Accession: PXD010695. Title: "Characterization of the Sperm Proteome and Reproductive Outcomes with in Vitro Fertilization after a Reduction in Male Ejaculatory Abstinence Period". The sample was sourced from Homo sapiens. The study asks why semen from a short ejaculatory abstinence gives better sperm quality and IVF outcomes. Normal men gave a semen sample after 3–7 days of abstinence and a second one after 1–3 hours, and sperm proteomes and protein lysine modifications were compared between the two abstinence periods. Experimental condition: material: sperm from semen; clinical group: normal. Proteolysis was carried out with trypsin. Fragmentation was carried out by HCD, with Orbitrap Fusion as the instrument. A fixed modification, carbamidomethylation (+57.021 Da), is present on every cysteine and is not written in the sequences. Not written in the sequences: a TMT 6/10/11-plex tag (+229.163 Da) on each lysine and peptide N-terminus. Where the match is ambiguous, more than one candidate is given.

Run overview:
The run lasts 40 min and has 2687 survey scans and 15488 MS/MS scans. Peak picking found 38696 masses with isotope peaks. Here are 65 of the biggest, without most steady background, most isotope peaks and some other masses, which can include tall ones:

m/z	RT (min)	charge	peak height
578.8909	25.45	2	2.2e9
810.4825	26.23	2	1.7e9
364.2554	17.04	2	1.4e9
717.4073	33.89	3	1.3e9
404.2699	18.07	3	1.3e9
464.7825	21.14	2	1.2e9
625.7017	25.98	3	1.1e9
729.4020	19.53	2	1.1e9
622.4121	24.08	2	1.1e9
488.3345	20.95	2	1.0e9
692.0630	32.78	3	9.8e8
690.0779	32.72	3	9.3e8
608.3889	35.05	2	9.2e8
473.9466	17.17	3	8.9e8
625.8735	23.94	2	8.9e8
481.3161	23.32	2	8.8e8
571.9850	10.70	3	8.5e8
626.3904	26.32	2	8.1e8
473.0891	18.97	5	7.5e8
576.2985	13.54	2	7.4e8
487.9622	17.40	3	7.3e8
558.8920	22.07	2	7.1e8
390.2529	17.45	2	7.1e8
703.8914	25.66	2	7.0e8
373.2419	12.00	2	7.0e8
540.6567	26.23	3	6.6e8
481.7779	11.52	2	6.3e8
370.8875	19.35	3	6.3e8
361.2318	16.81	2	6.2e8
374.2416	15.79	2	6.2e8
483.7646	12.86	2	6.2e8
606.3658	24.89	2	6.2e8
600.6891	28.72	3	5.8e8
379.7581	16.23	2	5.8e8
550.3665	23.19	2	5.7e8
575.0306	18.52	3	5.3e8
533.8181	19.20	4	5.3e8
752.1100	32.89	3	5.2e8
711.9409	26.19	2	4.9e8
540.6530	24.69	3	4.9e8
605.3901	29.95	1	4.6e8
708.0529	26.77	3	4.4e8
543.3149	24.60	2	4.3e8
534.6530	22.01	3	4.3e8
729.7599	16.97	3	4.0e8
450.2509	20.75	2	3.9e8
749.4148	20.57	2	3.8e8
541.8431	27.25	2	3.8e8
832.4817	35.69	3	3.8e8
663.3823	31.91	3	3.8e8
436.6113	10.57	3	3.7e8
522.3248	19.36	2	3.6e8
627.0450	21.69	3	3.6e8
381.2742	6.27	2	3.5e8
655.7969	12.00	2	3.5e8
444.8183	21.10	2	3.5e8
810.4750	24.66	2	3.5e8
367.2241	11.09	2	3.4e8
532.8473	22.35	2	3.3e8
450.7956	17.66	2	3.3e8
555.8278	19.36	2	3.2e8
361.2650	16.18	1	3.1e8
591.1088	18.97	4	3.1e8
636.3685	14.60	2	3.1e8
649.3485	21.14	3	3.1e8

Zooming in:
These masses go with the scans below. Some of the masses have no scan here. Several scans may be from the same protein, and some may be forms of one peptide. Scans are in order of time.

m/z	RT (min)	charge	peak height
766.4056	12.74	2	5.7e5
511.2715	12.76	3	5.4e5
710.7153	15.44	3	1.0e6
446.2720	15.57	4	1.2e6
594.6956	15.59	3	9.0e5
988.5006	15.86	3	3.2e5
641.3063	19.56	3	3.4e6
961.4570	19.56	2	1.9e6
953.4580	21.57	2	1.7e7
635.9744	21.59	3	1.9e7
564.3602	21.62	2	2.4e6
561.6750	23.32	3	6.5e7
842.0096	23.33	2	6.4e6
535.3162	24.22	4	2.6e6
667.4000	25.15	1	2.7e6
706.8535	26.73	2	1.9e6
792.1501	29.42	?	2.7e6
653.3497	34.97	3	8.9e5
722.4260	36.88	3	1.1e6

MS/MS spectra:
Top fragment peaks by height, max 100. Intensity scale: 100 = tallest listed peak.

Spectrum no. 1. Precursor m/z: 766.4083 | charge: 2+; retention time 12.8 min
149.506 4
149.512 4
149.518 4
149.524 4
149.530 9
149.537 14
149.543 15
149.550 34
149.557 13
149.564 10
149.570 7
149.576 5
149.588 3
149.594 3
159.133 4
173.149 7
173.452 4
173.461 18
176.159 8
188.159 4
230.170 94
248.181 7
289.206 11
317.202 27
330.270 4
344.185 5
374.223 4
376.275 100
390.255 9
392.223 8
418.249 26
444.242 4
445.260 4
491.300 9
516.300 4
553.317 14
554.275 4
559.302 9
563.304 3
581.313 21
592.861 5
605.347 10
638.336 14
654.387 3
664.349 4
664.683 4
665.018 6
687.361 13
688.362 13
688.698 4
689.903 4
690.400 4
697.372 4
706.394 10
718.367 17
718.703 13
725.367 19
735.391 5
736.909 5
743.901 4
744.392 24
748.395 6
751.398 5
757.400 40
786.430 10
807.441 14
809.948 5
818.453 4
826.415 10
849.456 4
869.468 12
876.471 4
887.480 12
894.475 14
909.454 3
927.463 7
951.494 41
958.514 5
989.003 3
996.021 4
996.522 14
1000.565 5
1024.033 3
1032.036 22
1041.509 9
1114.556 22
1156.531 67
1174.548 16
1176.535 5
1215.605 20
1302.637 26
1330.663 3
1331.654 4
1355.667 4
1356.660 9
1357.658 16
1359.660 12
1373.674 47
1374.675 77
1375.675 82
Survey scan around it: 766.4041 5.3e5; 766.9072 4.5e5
Ions assigned:
y1 376.275
tag ion 230.170
b9 1156.531
y7 951.494
precursor-H2O++ 757.400
b1 317.202
b2 418.249
y8 1114.556
b3 581.313
y9 1215.605
b5 725.367
y5 807.441
y6 894.475
b4 638.336
a3 553.317
a1 289.206
y3 605.347
y4 706.394
b6 826.415
y2 491.300
b8 1041.509
a2 390.255
b7 927.463
a5 697.372
b3-H2O 563.304
b7-H2O 909.454
Hits: {"STYGSTTNDK": 0.99}
From: Protein FAM161A (FAM161A, Q3B820)

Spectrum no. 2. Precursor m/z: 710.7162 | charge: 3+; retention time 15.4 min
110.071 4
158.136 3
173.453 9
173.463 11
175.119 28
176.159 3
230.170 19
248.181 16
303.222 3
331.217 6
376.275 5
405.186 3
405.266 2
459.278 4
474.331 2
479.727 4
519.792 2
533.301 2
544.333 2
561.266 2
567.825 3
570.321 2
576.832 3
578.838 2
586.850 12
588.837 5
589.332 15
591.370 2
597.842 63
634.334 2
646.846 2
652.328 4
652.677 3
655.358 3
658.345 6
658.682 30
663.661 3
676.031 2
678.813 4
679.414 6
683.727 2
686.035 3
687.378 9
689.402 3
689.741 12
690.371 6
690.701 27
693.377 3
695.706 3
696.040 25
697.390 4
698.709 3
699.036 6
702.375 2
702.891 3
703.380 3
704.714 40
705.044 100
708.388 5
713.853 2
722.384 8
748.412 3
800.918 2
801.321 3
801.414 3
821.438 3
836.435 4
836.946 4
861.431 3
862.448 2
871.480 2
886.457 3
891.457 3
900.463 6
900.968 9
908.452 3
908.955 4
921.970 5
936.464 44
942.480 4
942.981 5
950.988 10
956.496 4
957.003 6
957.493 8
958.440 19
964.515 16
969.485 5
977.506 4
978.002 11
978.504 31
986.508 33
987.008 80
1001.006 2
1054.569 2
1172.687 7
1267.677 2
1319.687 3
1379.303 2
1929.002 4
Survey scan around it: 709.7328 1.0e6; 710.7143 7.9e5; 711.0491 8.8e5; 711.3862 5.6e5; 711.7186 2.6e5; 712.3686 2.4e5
Ions assigned:
precursor-NH3+++ 705.044
precursor-H2O+++ 704.714
b14++ 978.504
y1 175.119
tag ion 230.170
b6 958.440
y9++ 586.850
y14++ 13C 900.968
y7 687.378
b8++ 722.384
y9 1172.687
y14++ 900.463
b1 331.217
b13++ 921.970
b2 459.278
y13++ 836.435
b4 693.377
b5 821.438
y14-H2O++ 891.457
y10++ 655.358
y12++ 13C 801.414
a1 303.222
y5 533.301
y12++ 800.918
y10-NH3++ 646.846
Hits: {"TQAYQDQKPGTSGLR and a sodium ion in place of a proton (+21.982 Da), position not fixed by the fragments": 0.90}
From: Phosphoglucomutase-1 (PGM1, P36871)

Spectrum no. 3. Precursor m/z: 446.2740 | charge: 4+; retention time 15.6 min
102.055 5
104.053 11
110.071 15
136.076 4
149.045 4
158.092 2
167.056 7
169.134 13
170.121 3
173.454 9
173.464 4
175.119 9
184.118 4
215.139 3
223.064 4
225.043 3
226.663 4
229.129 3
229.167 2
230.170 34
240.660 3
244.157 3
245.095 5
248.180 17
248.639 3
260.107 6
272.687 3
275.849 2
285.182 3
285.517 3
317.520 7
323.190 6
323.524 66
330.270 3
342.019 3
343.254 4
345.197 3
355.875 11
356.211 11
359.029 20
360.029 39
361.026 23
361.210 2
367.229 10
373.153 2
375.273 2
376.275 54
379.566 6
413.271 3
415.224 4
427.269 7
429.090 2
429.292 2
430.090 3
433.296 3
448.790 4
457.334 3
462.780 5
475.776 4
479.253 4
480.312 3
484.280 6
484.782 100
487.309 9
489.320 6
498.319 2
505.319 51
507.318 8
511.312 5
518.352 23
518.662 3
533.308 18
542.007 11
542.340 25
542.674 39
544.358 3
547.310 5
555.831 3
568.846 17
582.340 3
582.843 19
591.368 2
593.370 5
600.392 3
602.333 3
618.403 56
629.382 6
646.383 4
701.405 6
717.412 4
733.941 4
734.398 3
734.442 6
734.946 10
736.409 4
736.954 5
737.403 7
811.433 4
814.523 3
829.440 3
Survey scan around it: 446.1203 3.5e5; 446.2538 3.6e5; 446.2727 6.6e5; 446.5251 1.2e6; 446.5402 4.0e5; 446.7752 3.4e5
Ions assigned:
b4++ 484.782
b4+++ 323.524
y3 618.403
y1 376.275
y2 505.319
tag ion 230.170
b6++ 582.843
b5++ 533.308
imm H 110.071
b5+++ 13C 356.211
b5+++ 355.875
b1 367.229
y2-H2O 487.309
b3++ 427.269
imm E 102.055
b4-H2O++ 475.776
b1++ 184.118
y5 814.523
y2-H2O++ 244.157
b2++ 248.639
int(EKD) 602.333
b3+++ 13C 285.517
b3+++ 285.182
y3-H2O 600.392
Hits: {"HEKDPVLEK": 0.99}
From: Envoplakin (EVPL, Q92817)

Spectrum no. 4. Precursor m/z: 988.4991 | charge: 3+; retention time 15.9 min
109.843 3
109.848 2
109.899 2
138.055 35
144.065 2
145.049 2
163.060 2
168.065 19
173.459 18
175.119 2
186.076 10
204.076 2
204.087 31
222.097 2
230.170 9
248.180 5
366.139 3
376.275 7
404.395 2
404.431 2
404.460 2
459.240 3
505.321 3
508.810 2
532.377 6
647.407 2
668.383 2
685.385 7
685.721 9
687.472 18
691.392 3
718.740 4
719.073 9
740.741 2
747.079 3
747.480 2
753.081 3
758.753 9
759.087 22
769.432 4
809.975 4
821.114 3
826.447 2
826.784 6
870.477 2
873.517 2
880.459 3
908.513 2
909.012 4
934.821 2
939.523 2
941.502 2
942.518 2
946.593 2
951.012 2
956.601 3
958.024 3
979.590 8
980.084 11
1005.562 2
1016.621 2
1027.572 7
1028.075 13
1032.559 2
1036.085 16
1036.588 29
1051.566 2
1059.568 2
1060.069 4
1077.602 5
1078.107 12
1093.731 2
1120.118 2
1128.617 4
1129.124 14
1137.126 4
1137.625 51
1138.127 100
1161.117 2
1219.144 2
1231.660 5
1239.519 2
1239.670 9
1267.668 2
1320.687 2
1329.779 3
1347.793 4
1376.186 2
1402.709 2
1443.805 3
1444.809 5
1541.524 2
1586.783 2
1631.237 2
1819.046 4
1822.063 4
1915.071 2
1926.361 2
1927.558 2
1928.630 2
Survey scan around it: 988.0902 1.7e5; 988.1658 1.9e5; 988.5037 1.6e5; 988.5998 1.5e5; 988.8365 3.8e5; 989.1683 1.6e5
Ions assigned:
Y1++ 13C 1138.127
Y1++ 1137.625
HexNAc fragment oxonium 138.055
HexNAc oxonium 204.087
Y0++ 13C 1036.588
Y1+++ 13C 759.087
HexNAc-2H2O oxonium 168.065
Y0++ 1036.085
HexNAc-H2O oxonium 186.076
Y1+++ 758.753
tag ion 230.170
y1 376.275
Y2+++ 13C 826.784
y4 769.432
b2 459.240
Y3+++ 880.459
HexHexNAc oxonium 366.139
y2 505.321
y5 870.477
Y2+++ 826.447
y3 668.383
b5++ 508.810
HexNAc fragment oxonium 144.065
b5 1016.621
y6 941.502
Hits: {"NDKTVN[Glycan:HexNAc2Hex3]ATTYEK": 0.90}
From: Equatorin (EQTN, Q9NQ60)

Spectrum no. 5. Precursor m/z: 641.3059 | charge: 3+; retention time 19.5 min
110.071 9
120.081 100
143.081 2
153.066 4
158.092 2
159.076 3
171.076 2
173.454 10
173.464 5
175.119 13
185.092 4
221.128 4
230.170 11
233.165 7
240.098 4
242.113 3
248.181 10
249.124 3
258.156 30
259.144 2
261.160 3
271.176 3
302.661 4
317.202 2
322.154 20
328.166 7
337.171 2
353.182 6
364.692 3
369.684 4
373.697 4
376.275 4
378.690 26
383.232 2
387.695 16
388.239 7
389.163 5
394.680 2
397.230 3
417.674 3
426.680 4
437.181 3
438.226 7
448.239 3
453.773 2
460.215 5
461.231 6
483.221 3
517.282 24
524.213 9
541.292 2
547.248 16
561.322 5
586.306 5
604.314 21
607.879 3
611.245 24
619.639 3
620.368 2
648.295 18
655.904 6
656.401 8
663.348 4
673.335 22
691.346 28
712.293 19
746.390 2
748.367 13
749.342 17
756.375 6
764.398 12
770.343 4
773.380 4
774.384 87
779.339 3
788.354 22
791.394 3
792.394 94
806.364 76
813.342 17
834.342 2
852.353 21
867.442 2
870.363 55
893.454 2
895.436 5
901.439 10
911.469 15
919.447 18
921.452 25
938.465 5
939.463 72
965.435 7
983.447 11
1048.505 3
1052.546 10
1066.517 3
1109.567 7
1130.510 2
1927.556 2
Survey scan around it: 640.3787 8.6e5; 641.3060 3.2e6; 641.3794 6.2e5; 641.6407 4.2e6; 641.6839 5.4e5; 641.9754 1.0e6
Ions assigned:
imm F 120.081
b6 792.394
b6-H2O 774.384
y8-CH4SO 806.364
b7 939.463
y8 870.363
y2-CH4SO 258.156
b5 691.346
b7-H2O 921.452
b3 517.282
y5 611.245
b5-H2O 673.335
y8-H2O 852.353
b4 604.314
y2 322.154
y6 712.293
y6-CH4SO 648.295
y9-CH4SO 919.447
y7-CH4SO 749.342
y7 813.342
y5-CH4SO 547.248
a7 911.469
y1 175.119
a6 764.398
y9 983.447
tag ion 230.170
b8 1052.546
y4 524.213
int(FL-CO) 233.165
y9-H2O 965.435
b2 388.239
b9 1109.567
y4-CH4SO 460.215
b4-H2O 586.306
int(TF-CO) 221.128
y2-NH3++ 153.066
a5 663.348
y8-H2O++ 426.680
int(GT) 159.076
int(FL) 261.160
y10-CH4SO 1066.517
y3 437.181
y9-H2O++ 483.221
int(TF) 249.124
y10 1130.510
b1 317.202
y1-NH3 158.092
Hits: {"SAESSTFLGTTSSDM[Oxidation]R": 0.99}
From: Equatorin (EQTN, Q9NQ60)

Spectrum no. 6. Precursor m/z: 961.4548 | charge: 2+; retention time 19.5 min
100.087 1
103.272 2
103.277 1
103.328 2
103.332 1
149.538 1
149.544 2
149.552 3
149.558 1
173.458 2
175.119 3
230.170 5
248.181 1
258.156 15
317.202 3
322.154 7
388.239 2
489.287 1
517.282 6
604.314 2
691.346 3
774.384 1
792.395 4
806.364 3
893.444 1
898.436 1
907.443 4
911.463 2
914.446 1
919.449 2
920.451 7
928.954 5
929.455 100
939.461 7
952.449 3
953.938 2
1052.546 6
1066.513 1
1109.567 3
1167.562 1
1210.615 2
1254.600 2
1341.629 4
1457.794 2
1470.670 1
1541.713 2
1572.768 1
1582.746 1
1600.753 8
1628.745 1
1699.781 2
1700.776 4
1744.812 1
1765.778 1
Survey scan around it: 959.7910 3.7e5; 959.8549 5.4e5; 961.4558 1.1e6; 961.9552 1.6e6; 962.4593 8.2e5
The same neutral mass as scan 5, at another charge and at about the same time. Shared peaks include scan 5's b4, b5, b6, b7, b8, b9, y1 and y2.
Ions assigned:
precursor-CH4SO++ 929.455
y2-CH4SO 258.156
b14 1600.753
y2 322.154
b7 939.461
b8 1052.546
b3 517.282
tag ion 230.170
b6 792.395
y13-CH4SO 1341.629
b1 317.202
b9 1109.567
precursor-H2O++ 952.449
y1 175.119
y8-CH4SO 806.364
b5 691.346
b2 388.239
a7 911.463
b4 604.314
y12-CH4SO 1254.600
b10 1210.615
y15-CH4SO 1541.713
y9-CH4SO 919.449
y14-CH4SO 1470.670
y11-CH4SO 1167.562
b6-H2O 774.384
y10-CH4SO 1066.513
a3 489.287
b14-H2O 1582.746
a14 1572.768
Hits: {"SAESSTFLGTTSSDM[Oxidation]R": 0.99}
From: Equatorin (EQTN, Q9NQ60)

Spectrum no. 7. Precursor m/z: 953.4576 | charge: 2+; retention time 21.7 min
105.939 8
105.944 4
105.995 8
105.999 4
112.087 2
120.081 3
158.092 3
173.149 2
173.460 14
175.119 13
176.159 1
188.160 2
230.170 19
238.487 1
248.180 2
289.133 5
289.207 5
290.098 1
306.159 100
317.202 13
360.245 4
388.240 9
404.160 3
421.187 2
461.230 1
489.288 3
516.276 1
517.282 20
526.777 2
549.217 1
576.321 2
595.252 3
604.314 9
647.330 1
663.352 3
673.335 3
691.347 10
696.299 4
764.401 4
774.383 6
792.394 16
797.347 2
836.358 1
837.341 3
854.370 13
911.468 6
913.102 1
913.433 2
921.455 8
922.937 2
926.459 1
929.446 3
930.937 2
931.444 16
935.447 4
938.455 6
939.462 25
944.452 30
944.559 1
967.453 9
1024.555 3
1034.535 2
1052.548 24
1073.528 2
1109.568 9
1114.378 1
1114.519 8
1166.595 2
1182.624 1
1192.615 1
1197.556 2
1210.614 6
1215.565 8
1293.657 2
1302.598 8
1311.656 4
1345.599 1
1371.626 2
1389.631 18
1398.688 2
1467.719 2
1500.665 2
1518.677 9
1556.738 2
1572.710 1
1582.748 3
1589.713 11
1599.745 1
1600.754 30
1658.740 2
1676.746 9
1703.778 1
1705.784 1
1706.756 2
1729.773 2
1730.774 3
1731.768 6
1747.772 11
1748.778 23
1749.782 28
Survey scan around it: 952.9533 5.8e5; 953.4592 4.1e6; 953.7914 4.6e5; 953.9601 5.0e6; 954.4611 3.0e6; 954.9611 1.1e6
Relative to scan 6, the neutral mass is about 15.99 Da lighter. Shared peaks include that scan's b5, b6, b7, b8, b9, b10, b14 and y1. Moved by the same mass: scan 6's y2 to 306.159.
Ions assigned:
y2 306.159
b14 1600.754
precursor-H2O++ 944.452
b7 939.462
b8 1052.548
b3 517.282
tag ion 230.170
y13 1389.631
b6 792.394
y1 175.119
b1 317.202
y8 854.370
y15 1589.713
b5 691.347
b4 604.314
b2 388.240
y14 1518.677
y9 967.453
b9 1109.568
b7-H2O 921.455
y11 1215.565
y10 1114.519
y12 1302.598
a7 911.468
b10 1210.614
b6-H2O 774.383
y2-NH3 289.133
a1 289.207
a6 764.401
b11 1311.656
y6 696.299
a2 360.245
b5-H2O 673.335
a3 489.288
a5 663.352
y3-NH3 404.160
b14-H2O 1582.748
y5 595.252
y1-NH3 158.092
a8 1024.555
y8-NH3 837.341
imm F 120.081
y7 797.347
b11-H2O 1293.657
y13-H2O 1371.626
y3 421.187
b12 1398.688
y11-H2O 1197.556
imm R-NH3 112.087
a4 576.321
y14-H2O 1500.665
b13-H2O 1467.719
b8-H2O 1034.535
int(SSD) 290.098
b10-H2O 1192.615
y8-H2O 836.358
a10 1182.624
Hits: {"SAESSTFLGTTSSDMR": 0.99}
From: Equatorin (EQTN, Q9NQ60)

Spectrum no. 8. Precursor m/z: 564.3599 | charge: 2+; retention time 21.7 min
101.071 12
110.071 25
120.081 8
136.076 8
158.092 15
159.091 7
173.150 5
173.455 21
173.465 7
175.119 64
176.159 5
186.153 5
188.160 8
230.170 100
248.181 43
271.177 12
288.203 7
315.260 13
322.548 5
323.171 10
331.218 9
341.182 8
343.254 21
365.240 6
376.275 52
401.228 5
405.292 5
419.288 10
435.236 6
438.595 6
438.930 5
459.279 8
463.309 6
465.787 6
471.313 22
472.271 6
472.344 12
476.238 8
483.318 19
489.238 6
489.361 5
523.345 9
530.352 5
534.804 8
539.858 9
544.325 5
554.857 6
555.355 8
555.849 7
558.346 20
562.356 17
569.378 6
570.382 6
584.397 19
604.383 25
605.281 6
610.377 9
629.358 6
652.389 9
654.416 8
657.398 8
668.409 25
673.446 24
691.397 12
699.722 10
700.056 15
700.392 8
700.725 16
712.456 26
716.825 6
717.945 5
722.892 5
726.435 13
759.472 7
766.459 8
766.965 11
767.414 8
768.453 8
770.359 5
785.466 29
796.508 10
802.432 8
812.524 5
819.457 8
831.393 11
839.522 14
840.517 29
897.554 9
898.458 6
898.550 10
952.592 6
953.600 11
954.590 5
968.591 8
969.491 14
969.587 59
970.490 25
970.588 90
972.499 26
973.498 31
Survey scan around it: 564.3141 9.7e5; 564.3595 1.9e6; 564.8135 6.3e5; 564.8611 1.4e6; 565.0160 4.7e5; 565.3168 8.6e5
Ions assigned:
tag ion 230.170
y1 175.119
y6 785.466
b5 840.517
b4 712.456
b2 471.313
b1 343.254
b3 584.397
y1-NH3 158.092
a1 315.260
imm Q 101.071
y2-NH3 271.177
b6 953.600
precursor-H2O++ 555.355
precursor-NH3++ 555.849
y2 288.203
y4 544.325
a5 812.524
Hits: {"IQIQQLR": 0.95}
From: Envoplakin (EVPL, Q92817)
Probably mixed in: TGAVPALIR, charge 2, m/z 563.86; its peaks: b3 459.279, b4 558.346, y5 569.378, b6 726.435, y8 796.508, b7 839.522

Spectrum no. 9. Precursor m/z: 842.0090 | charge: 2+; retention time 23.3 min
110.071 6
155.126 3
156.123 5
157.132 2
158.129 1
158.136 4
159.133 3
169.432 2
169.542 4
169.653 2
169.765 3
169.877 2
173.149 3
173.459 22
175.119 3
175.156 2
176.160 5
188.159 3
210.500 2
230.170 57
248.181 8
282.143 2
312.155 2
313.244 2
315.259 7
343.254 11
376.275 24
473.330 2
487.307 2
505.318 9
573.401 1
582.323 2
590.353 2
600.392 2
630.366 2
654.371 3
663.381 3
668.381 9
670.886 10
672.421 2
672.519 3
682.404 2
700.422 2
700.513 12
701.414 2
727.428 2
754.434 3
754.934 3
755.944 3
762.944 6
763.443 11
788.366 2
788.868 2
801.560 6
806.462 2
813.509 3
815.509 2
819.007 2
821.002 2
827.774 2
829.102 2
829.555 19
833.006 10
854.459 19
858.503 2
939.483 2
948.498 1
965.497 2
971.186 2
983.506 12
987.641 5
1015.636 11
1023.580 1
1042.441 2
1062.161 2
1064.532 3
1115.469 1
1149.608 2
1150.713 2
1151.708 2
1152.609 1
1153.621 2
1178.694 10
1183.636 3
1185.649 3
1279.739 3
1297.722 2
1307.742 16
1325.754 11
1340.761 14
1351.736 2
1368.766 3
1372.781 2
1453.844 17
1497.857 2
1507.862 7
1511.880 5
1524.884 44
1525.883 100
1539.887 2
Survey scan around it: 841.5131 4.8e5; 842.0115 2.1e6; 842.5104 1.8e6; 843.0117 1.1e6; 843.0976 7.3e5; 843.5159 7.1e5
Ions assigned:
tag ion 230.170
y1 376.275
y4 854.459
b3 829.555
b6 1307.742
y6 1340.761
y5 983.506
b2 700.513
b1 343.254
b4 1015.636
y6++ 670.886
precursor-H2O++ 833.006
b5 1178.694
y2 505.318
y3 668.381
a1 315.259
a3 801.560
a4 987.641
b6++ 654.371
a6 1279.739
a2 672.519
y5-H2O 965.497
y2-H2O 487.307
Hits: {"IKEWYEK": 0.99}
From: Keratin, type I cytoskeletal 10 (KRT10, P13645) (or a close relative), a common contaminant

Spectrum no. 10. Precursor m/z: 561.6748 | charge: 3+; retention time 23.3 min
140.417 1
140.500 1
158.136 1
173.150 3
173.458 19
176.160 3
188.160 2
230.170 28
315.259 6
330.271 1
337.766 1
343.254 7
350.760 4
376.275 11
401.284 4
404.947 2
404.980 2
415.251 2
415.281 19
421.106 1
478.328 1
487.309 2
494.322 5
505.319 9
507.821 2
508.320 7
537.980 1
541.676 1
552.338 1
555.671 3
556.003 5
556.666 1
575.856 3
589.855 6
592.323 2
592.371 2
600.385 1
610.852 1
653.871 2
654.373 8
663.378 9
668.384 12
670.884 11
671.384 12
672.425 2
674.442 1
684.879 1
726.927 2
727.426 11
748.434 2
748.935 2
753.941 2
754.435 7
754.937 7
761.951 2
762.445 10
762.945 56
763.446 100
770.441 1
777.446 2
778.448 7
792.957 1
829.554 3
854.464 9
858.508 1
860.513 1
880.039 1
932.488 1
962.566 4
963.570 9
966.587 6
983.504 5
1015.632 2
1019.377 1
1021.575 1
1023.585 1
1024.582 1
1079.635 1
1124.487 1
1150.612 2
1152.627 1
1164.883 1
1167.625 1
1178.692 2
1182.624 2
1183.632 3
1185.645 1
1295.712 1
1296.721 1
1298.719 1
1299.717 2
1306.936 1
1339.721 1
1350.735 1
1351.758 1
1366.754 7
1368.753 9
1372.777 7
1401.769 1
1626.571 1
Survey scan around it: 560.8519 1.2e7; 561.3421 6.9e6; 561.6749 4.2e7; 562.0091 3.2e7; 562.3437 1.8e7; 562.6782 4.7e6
The same neutral mass as scan 9, in a different charge state and at about the same time. Shared peaks include that scan's b5, b6++, y1, y2, y3, y4, y5 and y6++.
Ions assigned:
tag ion 230.170
b3++ 415.281
y3 668.384
y6++ 13C 671.384
y1 376.275
y6++ 670.884
y2 505.319
y4 854.464
b6++ 654.373
b4++ 508.320
b1 343.254
a1 315.259
b5++ 589.855
precursor-NH3+++ 556.003
y5 983.504
b2++ 350.760
b3 829.554
precursor-H2O+++ 555.671
y2-H2O 487.309
b5 1178.692
b4 1015.632
Hits: {"IKEWYEK": 0.99}
From: Keratin, type I cytoskeletal 10 (KRT10, P13645) (or a close relative), a common contaminant

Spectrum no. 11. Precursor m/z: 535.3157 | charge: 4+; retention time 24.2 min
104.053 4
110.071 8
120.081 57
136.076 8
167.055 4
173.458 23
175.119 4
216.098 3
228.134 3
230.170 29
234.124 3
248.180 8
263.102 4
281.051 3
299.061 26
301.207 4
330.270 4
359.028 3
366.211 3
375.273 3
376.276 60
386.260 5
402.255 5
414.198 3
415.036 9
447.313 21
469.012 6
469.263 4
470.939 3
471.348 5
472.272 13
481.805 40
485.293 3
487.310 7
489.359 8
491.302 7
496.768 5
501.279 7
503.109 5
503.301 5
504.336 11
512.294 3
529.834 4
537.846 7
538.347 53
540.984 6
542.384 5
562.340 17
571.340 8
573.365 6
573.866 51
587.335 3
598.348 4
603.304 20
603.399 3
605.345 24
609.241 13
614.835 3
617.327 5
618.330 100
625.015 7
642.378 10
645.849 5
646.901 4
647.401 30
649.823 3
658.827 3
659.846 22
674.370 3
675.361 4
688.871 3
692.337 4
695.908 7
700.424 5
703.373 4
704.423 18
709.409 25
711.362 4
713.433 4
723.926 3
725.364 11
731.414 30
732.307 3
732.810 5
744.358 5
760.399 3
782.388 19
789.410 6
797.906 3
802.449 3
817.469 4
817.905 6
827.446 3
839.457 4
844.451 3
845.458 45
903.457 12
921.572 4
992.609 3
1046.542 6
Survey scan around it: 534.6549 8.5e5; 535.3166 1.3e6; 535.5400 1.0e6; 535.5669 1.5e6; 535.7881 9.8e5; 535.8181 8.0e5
Ions assigned:
b4 618.330
y1 376.276
imm F 120.081
y5++ 538.347
y6++ 573.866
b6 845.458
y4++ 481.805
y7++ 647.401
b5 731.414
tag ion 230.170
y3 605.345
y8++ 704.423
y8-NH3++ 695.908
y2 491.302
b8-NH3 1046.542
int(LK) 471.348
b3 503.301
b2 402.255
int(ALK) 542.384
int(LKND) 700.424
y5-NH3++ 529.834
b1 301.207
y3-H2O 587.335
int(LN) 228.134
b3-H2O 485.293
b6-H2O 827.446
Hits: {"ATTDLNFALKNDK": 0.99}
From: Equatorin (EQTN, Q9NQ60)

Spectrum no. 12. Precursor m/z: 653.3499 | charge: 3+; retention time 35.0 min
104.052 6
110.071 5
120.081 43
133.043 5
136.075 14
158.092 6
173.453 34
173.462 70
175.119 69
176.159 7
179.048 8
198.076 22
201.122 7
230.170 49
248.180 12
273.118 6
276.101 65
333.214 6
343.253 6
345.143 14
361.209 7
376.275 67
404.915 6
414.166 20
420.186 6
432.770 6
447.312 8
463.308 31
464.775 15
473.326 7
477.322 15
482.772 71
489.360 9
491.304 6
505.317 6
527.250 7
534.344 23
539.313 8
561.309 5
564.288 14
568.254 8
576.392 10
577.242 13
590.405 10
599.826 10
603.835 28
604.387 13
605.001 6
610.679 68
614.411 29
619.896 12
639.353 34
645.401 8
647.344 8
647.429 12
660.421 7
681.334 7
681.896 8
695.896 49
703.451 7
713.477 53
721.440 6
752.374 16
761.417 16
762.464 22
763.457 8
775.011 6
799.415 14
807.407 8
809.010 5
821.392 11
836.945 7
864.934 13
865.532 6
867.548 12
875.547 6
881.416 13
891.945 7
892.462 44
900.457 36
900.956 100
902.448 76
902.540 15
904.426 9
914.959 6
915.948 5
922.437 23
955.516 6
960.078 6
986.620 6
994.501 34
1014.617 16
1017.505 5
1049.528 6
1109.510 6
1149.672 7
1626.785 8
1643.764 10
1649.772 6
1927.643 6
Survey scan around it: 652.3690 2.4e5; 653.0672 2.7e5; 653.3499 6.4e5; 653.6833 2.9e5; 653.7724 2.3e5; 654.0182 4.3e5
Ions assigned:
b4++ 482.772
y1 175.119
b8++ 695.896
tag ion 230.170
b11++ 892.462
imm F 120.081
y8 994.501
b7++ 639.353
b6++ 603.835
b9++ 761.417
y6 752.374
y11++ 799.415
y7 881.416
precursor-H2O+++ 647.344
b5++ 539.313
y4 568.254
y5 681.334
b1 361.209
y2-NH3 273.118
imm M 104.052
y3-NH3 420.186
y1-NH3 158.092
a1 333.214
Hits: {"MMKDLEALMFDR": 0.99}
From: Phosphoglucomutase-1 (PGM1, P36871)

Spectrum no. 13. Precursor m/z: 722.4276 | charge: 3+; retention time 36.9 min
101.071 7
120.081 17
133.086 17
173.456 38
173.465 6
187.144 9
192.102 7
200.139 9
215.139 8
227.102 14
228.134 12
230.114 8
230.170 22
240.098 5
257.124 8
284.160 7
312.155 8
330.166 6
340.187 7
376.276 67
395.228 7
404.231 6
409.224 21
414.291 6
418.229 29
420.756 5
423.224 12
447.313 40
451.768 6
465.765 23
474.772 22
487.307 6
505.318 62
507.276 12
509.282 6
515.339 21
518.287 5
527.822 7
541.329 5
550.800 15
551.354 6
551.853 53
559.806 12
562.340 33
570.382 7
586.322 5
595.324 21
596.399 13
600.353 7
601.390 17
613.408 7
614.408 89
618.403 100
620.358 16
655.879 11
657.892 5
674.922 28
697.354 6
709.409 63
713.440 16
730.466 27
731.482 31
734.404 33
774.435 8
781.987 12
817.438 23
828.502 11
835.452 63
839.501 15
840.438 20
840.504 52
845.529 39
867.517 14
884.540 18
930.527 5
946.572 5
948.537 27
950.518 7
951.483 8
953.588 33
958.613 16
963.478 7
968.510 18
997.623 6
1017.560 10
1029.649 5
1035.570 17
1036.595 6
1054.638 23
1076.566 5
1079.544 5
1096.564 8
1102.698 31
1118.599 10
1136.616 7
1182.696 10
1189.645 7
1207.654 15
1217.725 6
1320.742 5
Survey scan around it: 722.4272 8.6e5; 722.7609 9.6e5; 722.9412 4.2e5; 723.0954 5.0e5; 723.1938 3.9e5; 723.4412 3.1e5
Ions assigned:
y3 618.403
y1 376.276
b5 835.452
y2 505.318
y5 845.529
b4 734.404
y4 731.482
b6 948.537
b5-H2O 817.438
tag ion 230.170
b7 1035.570
y6 958.613
b3 620.358
b9 1207.654
b2 507.276
y5-NH3 828.502
b8-H2O 1118.599
b7-H2O 1017.560
b9-H2O 1189.645
b8 1136.616
y2-H2O 487.307
y9 1217.725
b10 1320.742
b6-H2O 930.527
y7 1029.649
Hits: {"NYLNTLSTALNILEK": 0.99}
From: E3 ubiquitin-protein ligase RNF31 (RNF31, Q96EP0)

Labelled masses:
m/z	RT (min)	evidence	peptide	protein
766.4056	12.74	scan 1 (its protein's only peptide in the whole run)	STYGSTTNDK	FAM161A (rests on one peptide)
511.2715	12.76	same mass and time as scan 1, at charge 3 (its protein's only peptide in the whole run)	STYGSTTNDK	FAM161A (rests on one peptide)
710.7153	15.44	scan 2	TQAYQDQKPGTSGLR, carrying a sodium ion in place of a proton (+21.982 Da) at an undetermined site	PGM1
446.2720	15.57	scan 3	HEKDPVLEK	EVPL
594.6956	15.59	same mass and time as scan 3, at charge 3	HEKDPVLEK	EVPL
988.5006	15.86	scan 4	NDKTVN[Glycan:HexNAc2Hex3]ATTYEK	EQTN
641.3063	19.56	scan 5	SAESSTFLGTTSSDM[Oxidation]R	EQTN
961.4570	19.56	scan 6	SAESSTFLGTTSSDM[Oxidation]R	EQTN
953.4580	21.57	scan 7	SAESSTFLGTTSSDMR	EQTN
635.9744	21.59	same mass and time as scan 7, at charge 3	SAESSTFLGTTSSDMR	EQTN
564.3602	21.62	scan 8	IQIQQLR	EVPL
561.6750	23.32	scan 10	IKEWYEK	KRT10 (or a close relative), a contaminant
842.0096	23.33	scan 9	IKEWYEK	KRT10 (or a close relative), a contaminant
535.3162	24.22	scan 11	ATTDLNFALKNDK	EQTN
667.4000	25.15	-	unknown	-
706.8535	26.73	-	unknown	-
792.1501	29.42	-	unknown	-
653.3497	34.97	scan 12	MMKDLEALMFDR	PGM1
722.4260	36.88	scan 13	NYLNTLSTALNILEK	RNF31

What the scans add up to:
- Scans 2 and 12: 2 peptides of Phosphoglucomutase-1 (PGM1, P36871). These scans cover residues 9-23 and 441-452 of its 562 residues.
- Scans 3 and 8: 2 peptides of Envoplakin (EVPL, Q92817). These scans cover residues 1037-1043 and 1320-1328 of its 2033 residues.
- Scans 4, 5, 6, 7 and 11: 3 peptides of Equatorin (EQTN, Q9NQ60). These scans cover residues 86-107 and 246-261 of its 294 residues.